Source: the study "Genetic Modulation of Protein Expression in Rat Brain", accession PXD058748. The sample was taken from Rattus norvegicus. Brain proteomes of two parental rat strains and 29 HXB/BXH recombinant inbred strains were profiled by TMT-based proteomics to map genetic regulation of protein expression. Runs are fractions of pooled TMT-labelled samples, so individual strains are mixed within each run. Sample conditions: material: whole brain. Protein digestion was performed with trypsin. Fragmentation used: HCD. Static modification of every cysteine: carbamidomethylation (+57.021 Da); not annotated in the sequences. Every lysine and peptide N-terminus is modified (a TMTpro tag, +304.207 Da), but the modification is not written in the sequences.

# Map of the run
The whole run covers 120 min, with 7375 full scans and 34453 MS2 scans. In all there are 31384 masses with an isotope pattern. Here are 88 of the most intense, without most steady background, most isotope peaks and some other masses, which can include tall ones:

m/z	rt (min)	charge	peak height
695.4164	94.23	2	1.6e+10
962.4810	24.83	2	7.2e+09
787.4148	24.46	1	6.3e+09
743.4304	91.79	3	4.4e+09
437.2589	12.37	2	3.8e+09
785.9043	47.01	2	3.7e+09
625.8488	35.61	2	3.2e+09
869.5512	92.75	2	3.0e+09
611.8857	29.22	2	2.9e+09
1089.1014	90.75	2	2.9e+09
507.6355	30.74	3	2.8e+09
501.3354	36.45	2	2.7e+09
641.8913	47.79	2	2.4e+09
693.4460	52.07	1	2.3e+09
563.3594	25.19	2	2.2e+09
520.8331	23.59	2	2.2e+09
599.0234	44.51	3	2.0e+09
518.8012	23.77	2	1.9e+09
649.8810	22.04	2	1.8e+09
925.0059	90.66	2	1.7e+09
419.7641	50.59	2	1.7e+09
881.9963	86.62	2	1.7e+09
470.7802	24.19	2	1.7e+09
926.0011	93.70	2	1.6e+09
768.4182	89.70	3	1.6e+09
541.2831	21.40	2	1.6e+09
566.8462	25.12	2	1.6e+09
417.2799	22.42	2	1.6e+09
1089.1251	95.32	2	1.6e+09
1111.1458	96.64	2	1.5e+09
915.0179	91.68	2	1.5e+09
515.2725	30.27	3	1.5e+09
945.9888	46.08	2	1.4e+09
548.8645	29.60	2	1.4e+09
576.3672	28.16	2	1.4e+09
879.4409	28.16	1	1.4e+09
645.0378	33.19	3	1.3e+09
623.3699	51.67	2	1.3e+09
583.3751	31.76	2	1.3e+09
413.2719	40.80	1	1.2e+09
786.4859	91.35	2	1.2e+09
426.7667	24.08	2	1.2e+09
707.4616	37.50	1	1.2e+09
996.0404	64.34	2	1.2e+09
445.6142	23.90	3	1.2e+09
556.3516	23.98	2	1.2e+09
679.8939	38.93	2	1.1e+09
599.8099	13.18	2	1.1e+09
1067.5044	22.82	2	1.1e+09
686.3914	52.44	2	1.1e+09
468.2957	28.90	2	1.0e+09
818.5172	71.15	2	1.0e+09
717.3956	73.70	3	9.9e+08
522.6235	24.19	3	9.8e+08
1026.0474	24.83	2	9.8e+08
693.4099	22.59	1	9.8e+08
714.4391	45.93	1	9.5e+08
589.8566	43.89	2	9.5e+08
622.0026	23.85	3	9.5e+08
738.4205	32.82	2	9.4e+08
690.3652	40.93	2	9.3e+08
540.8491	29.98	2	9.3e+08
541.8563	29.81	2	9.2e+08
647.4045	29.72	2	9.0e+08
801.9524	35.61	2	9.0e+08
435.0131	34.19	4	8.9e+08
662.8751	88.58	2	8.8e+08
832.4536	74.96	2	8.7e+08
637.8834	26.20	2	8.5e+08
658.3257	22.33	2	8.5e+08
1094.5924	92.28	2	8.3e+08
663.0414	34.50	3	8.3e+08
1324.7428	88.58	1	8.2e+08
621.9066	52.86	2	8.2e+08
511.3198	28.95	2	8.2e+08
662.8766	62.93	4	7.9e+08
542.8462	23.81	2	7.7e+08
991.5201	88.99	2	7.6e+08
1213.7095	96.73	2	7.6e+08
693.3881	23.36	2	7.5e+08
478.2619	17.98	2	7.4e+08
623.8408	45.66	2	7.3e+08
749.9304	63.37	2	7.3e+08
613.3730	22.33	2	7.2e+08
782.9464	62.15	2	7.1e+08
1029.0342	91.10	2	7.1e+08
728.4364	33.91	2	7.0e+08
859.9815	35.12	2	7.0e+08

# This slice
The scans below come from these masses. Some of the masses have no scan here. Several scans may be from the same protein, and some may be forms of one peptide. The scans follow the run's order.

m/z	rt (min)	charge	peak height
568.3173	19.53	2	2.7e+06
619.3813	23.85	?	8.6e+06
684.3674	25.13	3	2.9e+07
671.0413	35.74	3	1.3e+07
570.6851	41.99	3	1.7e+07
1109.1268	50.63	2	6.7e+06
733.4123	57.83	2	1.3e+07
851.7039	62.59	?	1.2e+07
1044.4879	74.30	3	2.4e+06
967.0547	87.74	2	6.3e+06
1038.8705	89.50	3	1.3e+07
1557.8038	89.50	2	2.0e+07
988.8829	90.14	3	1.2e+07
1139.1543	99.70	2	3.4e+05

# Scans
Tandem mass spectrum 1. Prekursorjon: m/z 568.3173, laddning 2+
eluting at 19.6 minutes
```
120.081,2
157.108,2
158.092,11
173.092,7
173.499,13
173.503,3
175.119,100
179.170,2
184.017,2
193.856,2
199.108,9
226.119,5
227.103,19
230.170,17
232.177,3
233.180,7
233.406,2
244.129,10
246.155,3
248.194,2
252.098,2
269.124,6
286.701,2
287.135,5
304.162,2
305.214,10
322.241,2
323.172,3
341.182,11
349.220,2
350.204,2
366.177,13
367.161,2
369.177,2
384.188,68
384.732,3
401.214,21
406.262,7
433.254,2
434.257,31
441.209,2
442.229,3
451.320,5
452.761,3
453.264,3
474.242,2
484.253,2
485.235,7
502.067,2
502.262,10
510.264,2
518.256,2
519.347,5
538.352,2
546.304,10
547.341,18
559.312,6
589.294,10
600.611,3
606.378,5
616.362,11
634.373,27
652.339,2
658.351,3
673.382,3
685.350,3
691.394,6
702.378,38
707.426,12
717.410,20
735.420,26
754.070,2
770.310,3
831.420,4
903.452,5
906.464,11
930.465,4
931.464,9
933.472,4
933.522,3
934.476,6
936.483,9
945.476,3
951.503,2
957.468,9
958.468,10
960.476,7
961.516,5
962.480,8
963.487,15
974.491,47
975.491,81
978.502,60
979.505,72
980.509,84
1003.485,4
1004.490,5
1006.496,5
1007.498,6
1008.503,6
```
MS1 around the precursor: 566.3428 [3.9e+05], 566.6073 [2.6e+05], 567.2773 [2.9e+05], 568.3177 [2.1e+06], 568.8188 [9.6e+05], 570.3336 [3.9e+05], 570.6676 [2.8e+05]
Top hit: ELSTPER (90%)
Ions assigned: y1-H2O at 157.11, y1-NH3 at 158.09, y1 at 175.12, y2-NH3 at 287.14, y2 at 304.16, tag ion at 305.21, y3-NH3 at 384.19, y3 at 401.21, a1 at 406.26, b1 at 434.26, y4-H2O at 484.25, y4-NH3 at 485.24, y4 at 502.26, a2 at 519.35, b2 at 547.34, parent-H2O^2 at 559.31, y5 at 589.29, a3 at 606.38, b3-H2O at 616.36, b3 at 634.37, y6-NH3 at 685.35, y6 at 702.38, a4 at 707.43, b4-H2O at 717.41, b4 at 735.42, a6 at 933.52, b6 at 961.52

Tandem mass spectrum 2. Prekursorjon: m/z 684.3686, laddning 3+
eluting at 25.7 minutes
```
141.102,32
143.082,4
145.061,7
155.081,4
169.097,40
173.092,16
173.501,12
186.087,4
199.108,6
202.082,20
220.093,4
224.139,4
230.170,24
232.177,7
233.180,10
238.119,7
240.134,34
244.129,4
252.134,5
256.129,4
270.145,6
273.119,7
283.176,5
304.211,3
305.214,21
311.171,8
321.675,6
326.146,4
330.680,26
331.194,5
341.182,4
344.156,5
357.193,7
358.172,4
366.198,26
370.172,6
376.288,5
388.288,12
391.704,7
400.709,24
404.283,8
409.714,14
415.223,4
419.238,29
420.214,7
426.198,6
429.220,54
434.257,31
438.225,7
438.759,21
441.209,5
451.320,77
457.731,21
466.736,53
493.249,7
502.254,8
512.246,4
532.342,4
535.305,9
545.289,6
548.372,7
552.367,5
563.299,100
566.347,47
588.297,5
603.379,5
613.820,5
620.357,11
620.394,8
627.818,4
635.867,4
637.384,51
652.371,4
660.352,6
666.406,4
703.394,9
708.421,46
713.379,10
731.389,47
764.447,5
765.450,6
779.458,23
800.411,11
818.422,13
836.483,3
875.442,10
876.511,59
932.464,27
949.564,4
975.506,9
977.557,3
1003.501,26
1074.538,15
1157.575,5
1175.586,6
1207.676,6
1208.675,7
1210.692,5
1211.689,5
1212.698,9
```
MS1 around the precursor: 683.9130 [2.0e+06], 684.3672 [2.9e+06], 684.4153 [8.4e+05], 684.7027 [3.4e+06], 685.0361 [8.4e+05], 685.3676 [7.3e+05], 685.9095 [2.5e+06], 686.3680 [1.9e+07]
Top hit: EEPASGGAATPAAADK (99%)
Ions assigned: internal PA-CO at 141.10, internal AA at 143.08, internal SG at 145.06, internal AT-H2O at 155.08, internal PA at 169.10, internal AT at 173.09, internal GGA at 186.09, internal TP at 199.11, internal SGG at 202.08, internal PAS-H2O at 238.12, internal PAA at 240.13, internal AAT at 244.13, internal ATP-H2O at 252.13, internal PAS at 256.13, internal ATP at 270.15, internal ASGG at 273.12, tag ion at 305.21, internal PAAA at 311.17, internal AATP at 341.18, internal PASGG at 370.17, internal PAAAD at 426.20, b1 at 434.26, y6^2 at 438.76, internal PASGGA at 441.21, y1 at 451.32, a2 at 535.31, b2-H2O at 545.29, b2 at 563.30, y2 at 566.35, y3-NH3 at 620.36, y3 at 637.38, b3 at 660.35, a4 at 703.39, y4 at 708.42, b4-H2O at 713.38, b4 at 731.39, y5 at 779.46, b5-H2O at 800.41, b5 at 818.42, b6 at 875.44, y6 at 876.51, b7 at 932.46, a8 at 975.51, y7 at 977.56, b8 at 1003.50, b9 at 1074.54, b10-H2O at 1157.58, b10 at 1175.59

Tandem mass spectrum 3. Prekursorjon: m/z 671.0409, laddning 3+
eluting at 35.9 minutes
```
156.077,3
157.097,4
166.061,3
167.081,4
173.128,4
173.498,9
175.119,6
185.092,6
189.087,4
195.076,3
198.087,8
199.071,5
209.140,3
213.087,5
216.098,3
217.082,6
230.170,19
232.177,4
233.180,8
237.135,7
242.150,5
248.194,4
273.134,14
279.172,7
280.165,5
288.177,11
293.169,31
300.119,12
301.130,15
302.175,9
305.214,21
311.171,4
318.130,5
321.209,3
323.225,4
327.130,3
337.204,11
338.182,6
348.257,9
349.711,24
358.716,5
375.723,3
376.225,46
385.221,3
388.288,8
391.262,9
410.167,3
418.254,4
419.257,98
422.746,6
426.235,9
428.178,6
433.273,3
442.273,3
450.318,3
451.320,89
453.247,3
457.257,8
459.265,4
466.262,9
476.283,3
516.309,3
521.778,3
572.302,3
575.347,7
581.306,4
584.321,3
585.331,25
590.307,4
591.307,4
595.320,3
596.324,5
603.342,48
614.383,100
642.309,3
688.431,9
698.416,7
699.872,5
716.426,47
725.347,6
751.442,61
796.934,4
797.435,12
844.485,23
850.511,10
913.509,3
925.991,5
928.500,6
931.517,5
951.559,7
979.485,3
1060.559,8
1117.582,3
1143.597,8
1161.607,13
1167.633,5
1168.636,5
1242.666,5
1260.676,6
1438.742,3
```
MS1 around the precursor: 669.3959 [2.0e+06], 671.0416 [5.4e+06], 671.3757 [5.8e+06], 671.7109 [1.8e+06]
Top hit: NPSLQSETVHYK (99%)
Ions assigned: internal PS-CO at 157.10, internal PS-H2O at 167.08, internal PS at 185.09, internal SE-CO at 189.09, internal QS-H2O at 198.09, internal SE-H2O at 199.07, internal VH-CO at 209.14, internal QS at 216.10, internal SE at 217.08, internal VH at 237.14, internal LQ at 242.15, internal HY-CO at 273.13, internal SET-H2O at 300.12, internal HY at 301.13, tag ion at 305.21, internal SET at 318.13, internal TVH at 338.18, y3^2 at 376.23, a1 at 391.26, b1 at 419.26, internal PSLQ at 426.24, y1 at 451.32, y5^2 at 476.28, b2 at 516.31, a3 at 575.35, y7^2 at 584.32, b3-H2O at 585.33, b3 at 603.34, y2 at 614.38, internal PSLQSE at 642.31, a4 at 688.43, b4-H2O at 698.42, b4 at 716.43, y3 at 751.44, y11^2 at 796.93, b5 at 844.49, y4 at 850.51, b6-H2O at 913.51, b6 at 931.52, y5 at 951.56, b7 at 1060.56, b8-H2O at 1143.60, b8 at 1161.61, y7 at 1167.63, y7+i at 1168.64, b9-H2O at 1242.67, b9 at 1260.68

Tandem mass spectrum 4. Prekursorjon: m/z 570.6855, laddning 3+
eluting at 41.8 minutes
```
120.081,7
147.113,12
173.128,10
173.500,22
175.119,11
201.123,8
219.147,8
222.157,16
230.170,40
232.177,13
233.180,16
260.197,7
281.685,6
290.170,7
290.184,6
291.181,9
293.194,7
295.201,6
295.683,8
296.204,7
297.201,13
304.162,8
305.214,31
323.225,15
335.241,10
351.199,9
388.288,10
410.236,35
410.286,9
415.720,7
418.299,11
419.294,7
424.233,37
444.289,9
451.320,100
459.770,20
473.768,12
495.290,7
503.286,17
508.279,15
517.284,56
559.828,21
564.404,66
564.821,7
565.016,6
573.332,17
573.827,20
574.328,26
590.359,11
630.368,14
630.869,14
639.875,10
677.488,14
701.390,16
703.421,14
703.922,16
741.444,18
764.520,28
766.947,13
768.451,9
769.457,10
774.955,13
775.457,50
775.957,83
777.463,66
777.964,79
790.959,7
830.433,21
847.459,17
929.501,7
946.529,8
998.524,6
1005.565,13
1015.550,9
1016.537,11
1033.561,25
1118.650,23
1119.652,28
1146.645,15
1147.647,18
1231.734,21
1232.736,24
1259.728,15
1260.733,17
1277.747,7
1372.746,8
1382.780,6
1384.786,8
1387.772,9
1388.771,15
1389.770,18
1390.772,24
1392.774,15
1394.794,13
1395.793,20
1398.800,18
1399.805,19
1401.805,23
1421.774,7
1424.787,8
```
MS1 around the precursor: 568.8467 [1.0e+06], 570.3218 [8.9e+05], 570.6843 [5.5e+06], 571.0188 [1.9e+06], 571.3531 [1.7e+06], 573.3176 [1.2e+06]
Top hit: REQEVSILK (99%)
Ions assigned: b2^2 at 295.68, tag ion at 305.21, b3-NH3^2 at 351.20, b4-NH3^2 at 415.72, b4^2 at 424.23, y1 at 451.32, b5^2 at 473.77, b6-H2O^2 at 508.28, b6^2 at 517.28, y2 at 564.40, b7-H2O^2 at 564.82, b2-NH3 at 573.33, b7^2 at 573.83, b7^2+i at 574.33, b2 at 590.36, b8^2 at 630.37, b8^2+i at 630.87, y3 at 677.49, b3-NH3 at 701.39, y4 at 764.52, b4-NH3 at 830.43, b4 at 847.46, b5-NH3 at 929.50, b5 at 946.53, a6 at 1005.57, b6-H2O at 1015.55, b6-NH3 at 1016.54, b6 at 1033.56, a7 at 1118.65, a7+i at 1119.65, b7 at 1146.65, b7+i at 1147.65, a8 at 1231.73, a8+i at 1232.74, b8 at 1259.73, b8+i at 1260.73

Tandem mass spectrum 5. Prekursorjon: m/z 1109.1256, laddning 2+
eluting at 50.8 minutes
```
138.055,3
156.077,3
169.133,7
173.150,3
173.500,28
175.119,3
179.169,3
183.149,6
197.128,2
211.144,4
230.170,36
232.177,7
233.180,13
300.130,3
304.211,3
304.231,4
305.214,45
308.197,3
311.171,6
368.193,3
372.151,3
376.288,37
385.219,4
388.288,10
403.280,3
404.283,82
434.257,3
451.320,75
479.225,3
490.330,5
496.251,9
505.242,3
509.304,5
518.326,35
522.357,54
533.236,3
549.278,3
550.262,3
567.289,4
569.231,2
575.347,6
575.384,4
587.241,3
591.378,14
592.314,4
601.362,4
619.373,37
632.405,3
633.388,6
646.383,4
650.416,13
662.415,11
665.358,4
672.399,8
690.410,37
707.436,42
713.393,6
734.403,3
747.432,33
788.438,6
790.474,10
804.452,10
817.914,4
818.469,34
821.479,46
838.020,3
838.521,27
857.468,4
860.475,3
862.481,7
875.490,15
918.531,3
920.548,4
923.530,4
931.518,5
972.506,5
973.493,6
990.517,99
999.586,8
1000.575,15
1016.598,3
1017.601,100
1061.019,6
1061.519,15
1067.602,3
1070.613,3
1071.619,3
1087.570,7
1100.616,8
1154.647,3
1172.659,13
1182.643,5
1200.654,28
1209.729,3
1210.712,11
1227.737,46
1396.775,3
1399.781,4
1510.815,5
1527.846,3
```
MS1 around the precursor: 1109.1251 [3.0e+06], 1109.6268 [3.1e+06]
Top hit: VNTAGAGDPLPVNGQAK (99%)
Ions assigned: internal PV-CO at 169.13, internal PL-CO at 183.15, internal PV at 197.13, internal PL at 211.14, internal NGQ at 300.13, tag ion at 305.21, internal PLP at 308.20, internal PVN at 311.17, internal PVNG at 368.19, a1 at 376.29, b1 at 404.28, y1 at 451.32, a2 at 490.33, internal PVNGQ at 496.25, b2 at 518.33, y2 at 522.36, internal PVNGQA at 567.29, a3 at 591.38, b3-H2O at 601.36, b3 at 619.37, y3-H2O at 632.41, y3-NH3 at 633.39, y3 at 650.42, a4 at 662.42, b4-H2O at 672.40, b4 at 690.41, y4 at 707.44, b5 at 747.43, a6 at 790.47, y5-NH3 at 804.45, b6 at 818.47, y5 at 821.48, b7 at 875.49, y6 at 920.55, b8-H2O at 972.51, b8-NH3 at 973.49, b8 at 990.52, y7-NH3 at 1000.58, y7 at 1017.60, b9 at 1087.57, parent-NH3^2 at 1100.62, a10 at 1172.66, b10-H2O at 1182.64, b10 at 1200.65, y9-NH3 at 1210.71, y9 at 1227.74, b12 at 1396.78, y11 at 1399.78, b13 at 1510.82, y13 at 1527.85

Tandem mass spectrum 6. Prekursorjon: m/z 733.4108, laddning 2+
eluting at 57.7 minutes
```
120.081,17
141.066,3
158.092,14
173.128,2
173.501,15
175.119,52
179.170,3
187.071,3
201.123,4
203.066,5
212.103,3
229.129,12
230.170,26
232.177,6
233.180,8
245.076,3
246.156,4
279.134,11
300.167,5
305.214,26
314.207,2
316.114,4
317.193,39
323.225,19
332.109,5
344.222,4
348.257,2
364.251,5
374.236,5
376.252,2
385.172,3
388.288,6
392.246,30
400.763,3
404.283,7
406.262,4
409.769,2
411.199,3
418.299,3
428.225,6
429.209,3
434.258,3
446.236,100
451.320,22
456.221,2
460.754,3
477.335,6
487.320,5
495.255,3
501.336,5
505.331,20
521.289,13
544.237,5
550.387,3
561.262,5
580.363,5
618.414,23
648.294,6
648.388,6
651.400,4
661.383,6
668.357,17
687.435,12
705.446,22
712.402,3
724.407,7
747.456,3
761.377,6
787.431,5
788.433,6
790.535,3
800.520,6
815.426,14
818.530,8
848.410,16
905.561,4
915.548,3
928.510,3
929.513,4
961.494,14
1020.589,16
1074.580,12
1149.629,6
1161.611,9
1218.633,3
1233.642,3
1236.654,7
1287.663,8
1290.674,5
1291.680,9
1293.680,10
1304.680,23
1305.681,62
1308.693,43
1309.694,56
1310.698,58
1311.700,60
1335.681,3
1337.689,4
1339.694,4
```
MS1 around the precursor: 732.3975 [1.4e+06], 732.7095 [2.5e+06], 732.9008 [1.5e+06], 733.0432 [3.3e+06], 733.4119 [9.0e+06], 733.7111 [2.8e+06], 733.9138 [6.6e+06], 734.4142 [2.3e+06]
Top hit: SILSISDEAAR (99%)
Ions assigned: y1-NH3 at 158.09, y1 at 175.12, y2-NH3 at 229.13, y2 at 246.16, y3-NH3 at 300.17, tag ion at 305.21, internal ILS at 314.21, internal DEA at 316.11, y3 at 317.19, internal SDE at 332.11, a1 at 364.25, b1 at 392.25, y4-H2O at 428.23, y4-NH3 at 429.21, y4 at 446.24, a2 at 477.34, b2-H2O at 487.32, b2 at 505.33, y5-NH3 at 544.24, y5 at 561.26, b3 at 618.41, y6 at 648.29, b4-H2O at 687.44, b4 at 705.45, parent-H2O^2 at 724.41, y7 at 761.38, a5 at 790.54, b5-H2O at 800.52, b5 at 818.53, y8 at 848.41, b6 at 905.56, y9 at 961.49, b7 at 1020.59, y10 at 1074.58, b8 at 1149.63

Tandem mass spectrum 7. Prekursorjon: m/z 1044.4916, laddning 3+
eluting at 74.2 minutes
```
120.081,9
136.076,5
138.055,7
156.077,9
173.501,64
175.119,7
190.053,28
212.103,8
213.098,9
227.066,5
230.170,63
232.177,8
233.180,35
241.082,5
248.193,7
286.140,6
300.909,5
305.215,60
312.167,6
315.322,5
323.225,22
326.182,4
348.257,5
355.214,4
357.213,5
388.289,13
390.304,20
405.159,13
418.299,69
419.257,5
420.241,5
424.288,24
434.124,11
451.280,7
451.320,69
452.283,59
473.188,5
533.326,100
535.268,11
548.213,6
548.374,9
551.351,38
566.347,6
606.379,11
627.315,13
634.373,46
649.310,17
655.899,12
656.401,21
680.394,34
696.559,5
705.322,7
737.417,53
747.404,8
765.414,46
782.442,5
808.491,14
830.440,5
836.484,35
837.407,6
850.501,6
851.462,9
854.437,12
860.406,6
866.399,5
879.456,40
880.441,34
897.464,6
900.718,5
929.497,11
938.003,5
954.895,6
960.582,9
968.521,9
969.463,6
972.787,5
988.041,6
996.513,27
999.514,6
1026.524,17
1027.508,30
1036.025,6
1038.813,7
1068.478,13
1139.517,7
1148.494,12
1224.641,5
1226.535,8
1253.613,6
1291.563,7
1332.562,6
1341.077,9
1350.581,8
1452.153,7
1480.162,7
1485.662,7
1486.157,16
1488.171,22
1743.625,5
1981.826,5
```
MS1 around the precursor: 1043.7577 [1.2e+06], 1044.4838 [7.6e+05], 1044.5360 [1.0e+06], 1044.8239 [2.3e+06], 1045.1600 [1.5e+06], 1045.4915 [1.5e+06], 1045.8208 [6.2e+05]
Top hit: FVEGVCPFCGYEEARGDQCDK (99%)
Ions assigned: imm. F at 120.08, imm. Y at 136.08, internal VEG at 286.14, tag ion at 305.22, internal CPF at 405.16, a1 at 424.29, y1 at 451.32, b1 at 452.28, b2 at 551.35, y2 at 566.35, y8^2 at 627.32, b3 at 680.39, b4 at 737.42, a5 at 808.49, b5 at 836.48, y4-NH3 at 837.41, y4 at 854.44, y12^2 at 866.40, a6 at 968.52, y5 at 969.46, b6 at 996.51, parent-NH3^3 at 1038.81, y15^2 at 1068.48, b17^2 at 1139.52, y16^2 at 1148.49, y18^2 at 1226.54, y8 at 1253.61, b20-NH3^2 at 1332.56, b20^2 at 1341.08

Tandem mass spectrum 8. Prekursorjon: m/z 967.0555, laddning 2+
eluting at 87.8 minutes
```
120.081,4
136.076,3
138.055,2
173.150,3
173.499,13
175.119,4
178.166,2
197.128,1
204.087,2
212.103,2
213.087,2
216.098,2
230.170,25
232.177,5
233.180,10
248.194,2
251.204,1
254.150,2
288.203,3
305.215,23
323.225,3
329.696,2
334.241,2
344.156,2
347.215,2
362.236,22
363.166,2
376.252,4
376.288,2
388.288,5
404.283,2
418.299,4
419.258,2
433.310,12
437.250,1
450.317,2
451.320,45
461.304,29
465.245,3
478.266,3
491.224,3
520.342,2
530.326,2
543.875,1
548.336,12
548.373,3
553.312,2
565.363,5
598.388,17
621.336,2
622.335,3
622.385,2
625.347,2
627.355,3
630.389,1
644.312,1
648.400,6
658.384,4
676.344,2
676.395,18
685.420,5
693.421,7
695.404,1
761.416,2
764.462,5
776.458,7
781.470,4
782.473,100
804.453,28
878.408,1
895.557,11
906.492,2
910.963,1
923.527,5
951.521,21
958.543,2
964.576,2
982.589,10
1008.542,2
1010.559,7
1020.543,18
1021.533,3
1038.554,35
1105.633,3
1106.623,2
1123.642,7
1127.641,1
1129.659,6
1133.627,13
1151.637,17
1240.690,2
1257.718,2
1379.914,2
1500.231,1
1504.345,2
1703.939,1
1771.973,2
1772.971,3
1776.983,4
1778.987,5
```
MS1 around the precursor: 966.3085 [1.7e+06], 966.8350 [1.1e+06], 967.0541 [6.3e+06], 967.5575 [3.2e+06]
Top hit: GVSQQFSLPSFK (99%)
Ions assigned: imm. F at 120.08, internal SQ at 216.10, tag ion at 305.22, a1 at 334.24, internal SQQ at 344.16, b1 at 362.24, internal QFS at 363.17, a2 at 433.31, y1 at 451.32, b2 at 461.30, internal SQQF at 491.22, a3 at 520.34, b3-H2O at 530.33, b3 at 548.34, y2 at 598.39, a4 at 648.40, b4-H2O at 658.38, b4 at 676.40, y3 at 685.42, y4-H2O at 764.46, a5 at 776.46, y4 at 782.47, b5 at 804.45, y5 at 895.56, a6 at 923.53, b6 at 951.52, parent-NH3^2 at 958.54, y6-H2O at 964.58, y6 at 982.59, a7 at 1010.56, b7-H2O at 1020.54, b7-NH3 at 1021.53, b7 at 1038.55, a8 at 1123.64, y7 at 1129.66, b8-H2O at 1133.63, b8 at 1151.64, y8-NH3 at 1240.69, y8 at 1257.72

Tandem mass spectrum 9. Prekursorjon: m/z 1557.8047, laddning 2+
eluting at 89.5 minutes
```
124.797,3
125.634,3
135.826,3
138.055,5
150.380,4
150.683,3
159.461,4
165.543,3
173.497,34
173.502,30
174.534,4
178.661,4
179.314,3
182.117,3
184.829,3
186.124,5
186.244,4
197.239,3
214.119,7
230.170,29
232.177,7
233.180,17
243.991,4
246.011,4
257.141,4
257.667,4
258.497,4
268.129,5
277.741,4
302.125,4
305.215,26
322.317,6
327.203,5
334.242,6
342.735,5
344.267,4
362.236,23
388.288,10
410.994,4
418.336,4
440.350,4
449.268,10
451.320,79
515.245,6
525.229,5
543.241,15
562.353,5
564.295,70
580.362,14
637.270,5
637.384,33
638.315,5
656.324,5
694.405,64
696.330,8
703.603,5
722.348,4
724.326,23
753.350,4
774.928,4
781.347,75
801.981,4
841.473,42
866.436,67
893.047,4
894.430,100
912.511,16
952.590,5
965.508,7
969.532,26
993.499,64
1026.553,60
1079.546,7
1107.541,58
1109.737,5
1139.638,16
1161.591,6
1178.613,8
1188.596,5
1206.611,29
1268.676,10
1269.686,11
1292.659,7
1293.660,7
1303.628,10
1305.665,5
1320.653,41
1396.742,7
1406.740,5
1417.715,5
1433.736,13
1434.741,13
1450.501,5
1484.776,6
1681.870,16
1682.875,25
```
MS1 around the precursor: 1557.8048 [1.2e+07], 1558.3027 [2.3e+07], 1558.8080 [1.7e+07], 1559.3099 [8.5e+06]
Top hit: GSDCGIVNVNIPTSGAEIGGAFGGEK (99%)
Ions assigned: internal VN-CO at 186.12, internal VN at 214.12, tag ion at 305.22, internal IVN at 327.20, a1 at 334.24, b1 at 362.24, b2 at 449.27, y1 at 451.32, internal PTSGAE at 543.24, y2-H2O at 562.35, b3 at 564.30, y2 at 580.36, y3 at 637.38, y4 at 694.41, a4 at 696.33, b4 at 724.33, a5 at 753.35, b5 at 781.35, y5 at 841.47, a6 at 866.44, b6 at 894.43, y6 at 912.51, a7 at 965.51, y7 at 969.53, b7 at 993.50, y8 at 1026.55, a8 at 1079.55, b8 at 1107.54, y9 at 1139.64, a9 at 1178.61, b9-H2O at 1188.60, b9 at 1206.61, y10 at 1268.68, y10+i at 1269.69, a10 at 1292.66, a10+i at 1293.66, b10-NH3 at 1303.63, b10 at 1320.65, y12 at 1396.74, b11 at 1433.74, b11+i at 1434.74, y15 at 1681.87, y15+i at 1682.88

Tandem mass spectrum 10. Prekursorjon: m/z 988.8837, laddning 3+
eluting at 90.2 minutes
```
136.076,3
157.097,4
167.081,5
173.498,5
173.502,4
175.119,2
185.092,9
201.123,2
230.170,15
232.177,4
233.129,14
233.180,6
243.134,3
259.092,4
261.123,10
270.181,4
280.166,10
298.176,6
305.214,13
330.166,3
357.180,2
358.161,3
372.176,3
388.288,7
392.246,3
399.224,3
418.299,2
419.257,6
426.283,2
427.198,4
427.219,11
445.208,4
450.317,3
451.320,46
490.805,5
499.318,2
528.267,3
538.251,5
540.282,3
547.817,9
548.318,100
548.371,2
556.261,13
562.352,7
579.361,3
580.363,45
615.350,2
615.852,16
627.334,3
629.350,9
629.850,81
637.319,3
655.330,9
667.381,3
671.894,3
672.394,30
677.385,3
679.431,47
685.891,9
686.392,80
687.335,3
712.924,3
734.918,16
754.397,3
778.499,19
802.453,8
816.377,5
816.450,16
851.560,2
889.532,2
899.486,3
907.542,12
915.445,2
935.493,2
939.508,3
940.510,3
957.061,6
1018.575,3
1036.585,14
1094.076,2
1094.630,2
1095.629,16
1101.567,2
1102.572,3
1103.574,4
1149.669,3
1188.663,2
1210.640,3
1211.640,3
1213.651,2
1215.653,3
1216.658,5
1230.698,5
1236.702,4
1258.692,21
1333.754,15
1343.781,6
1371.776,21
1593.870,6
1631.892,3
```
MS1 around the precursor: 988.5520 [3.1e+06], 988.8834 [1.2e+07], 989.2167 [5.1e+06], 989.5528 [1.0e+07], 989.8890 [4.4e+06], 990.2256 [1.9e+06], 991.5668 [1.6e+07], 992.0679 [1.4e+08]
Top hit: NKEDYIPYPSIEEVVEK (99%)
Ions assigned: imm. Y at 136.08, internal PS-CO at 157.10, internal PS-H2O at 167.08, internal PS at 185.09, internal SI at 201.12, internal PY-CO at 233.13, internal IE at 243.13, internal EE at 259.09, internal PY at 261.12, internal PSI-H2O at 280.17, internal PSI at 298.18, tag ion at 305.21, internal SIE at 330.17, internal EEV at 358.16, internal IEE at 372.18, b1 at 419.26, b2^2 at 426.28, internal PSIE at 427.22, internal PYPS at 445.21, y1 at 451.32, b3^2 at 490.81, b4^2 at 548.32, internal PSIEE at 556.26, y2-H2O at 562.35, y2 at 580.36, b5^2 at 629.85, internal PSIEEV at 655.33, y9^2 at 667.38, b6-H2O^2 at 677.39, y3 at 679.43, b6^2 at 686.39, internal PYPSIE at 687.34, b7^2 at 734.92, y4 at 778.50, b8^2 at 816.45, b2 at 851.56, y5-H2O at 889.53, b10-H2O^2 at 899.49, y5 at 907.54, y6-H2O at 1018.58, y6 at 1036.59, b13^2 at 1094.08, b4 at 1095.63, y7 at 1149.67, a5 at 1230.70, y8 at 1236.70, b5 at 1258.69, y9 at 1333.75, a6 at 1343.78, b6 at 1371.78, y11 at 1593.87, b8 at 1631.89

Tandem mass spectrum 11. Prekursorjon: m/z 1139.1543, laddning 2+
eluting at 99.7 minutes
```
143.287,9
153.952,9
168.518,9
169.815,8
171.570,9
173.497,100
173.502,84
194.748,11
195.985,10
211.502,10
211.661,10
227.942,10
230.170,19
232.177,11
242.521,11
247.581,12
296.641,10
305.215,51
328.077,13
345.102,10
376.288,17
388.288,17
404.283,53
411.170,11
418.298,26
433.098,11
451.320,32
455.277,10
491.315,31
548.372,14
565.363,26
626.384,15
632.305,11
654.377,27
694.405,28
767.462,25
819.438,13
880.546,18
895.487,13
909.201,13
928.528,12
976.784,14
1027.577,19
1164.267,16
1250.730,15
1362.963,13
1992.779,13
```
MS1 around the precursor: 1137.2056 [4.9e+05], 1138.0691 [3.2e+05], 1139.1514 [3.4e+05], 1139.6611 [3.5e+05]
Top hit: VSYLLQEIYGIENK (99%)
Ions assigned: tag ion at 305.22, a1 at 376.29, b1 at 404.28, y1 at 451.32, b2 at 491.32, y2 at 565.36, a3 at 626.38, b3 at 654.38, y3 at 694.41, b4 at 767.46, b5 at 880.55, y6 at 1027.58, b8 at 1250.73

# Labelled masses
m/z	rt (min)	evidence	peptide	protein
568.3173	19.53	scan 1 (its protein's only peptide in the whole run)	ELSTPER	Tex264 (rests on one peptide)
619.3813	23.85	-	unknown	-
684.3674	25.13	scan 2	EEPASGGAATPAAADK	Marcks
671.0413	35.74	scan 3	NPSLQSETVHYK	Mgrn1
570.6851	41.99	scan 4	REQEVSILK	Myh9
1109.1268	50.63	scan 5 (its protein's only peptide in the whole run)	VNTAGAGDPLPVNGQAK	Acbd3 (rests on one peptide)
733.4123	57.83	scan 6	SILSISDEAAR	Cars1
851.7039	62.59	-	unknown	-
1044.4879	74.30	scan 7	FVEGVCPFCGYEEARGDQCDK	Mars1
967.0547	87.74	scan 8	GVSQQFSLPSFK	Mgrn1
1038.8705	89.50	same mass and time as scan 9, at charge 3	GSDCGIVNVNIPTSGAEIGGAFGGEK	Aldh7a1
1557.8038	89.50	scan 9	GSDCGIVNVNIPTSGAEIGGAFGGEK	Aldh7a1
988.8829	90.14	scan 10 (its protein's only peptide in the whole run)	NKEDYIPYPSIEEVVEK	Rap1gap2 (rests on one peptide)
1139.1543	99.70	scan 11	VSYLLQEIYGIENK	Mgrn1

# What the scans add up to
- Scans 3, 8 and 11: 3 peptides of E3 ubiquitin-protein ligase MGRN1 (Mgrn1, Q5XIQ4). These scans cover residues 154-165, 167-178 and 247-260 of its 533 residues.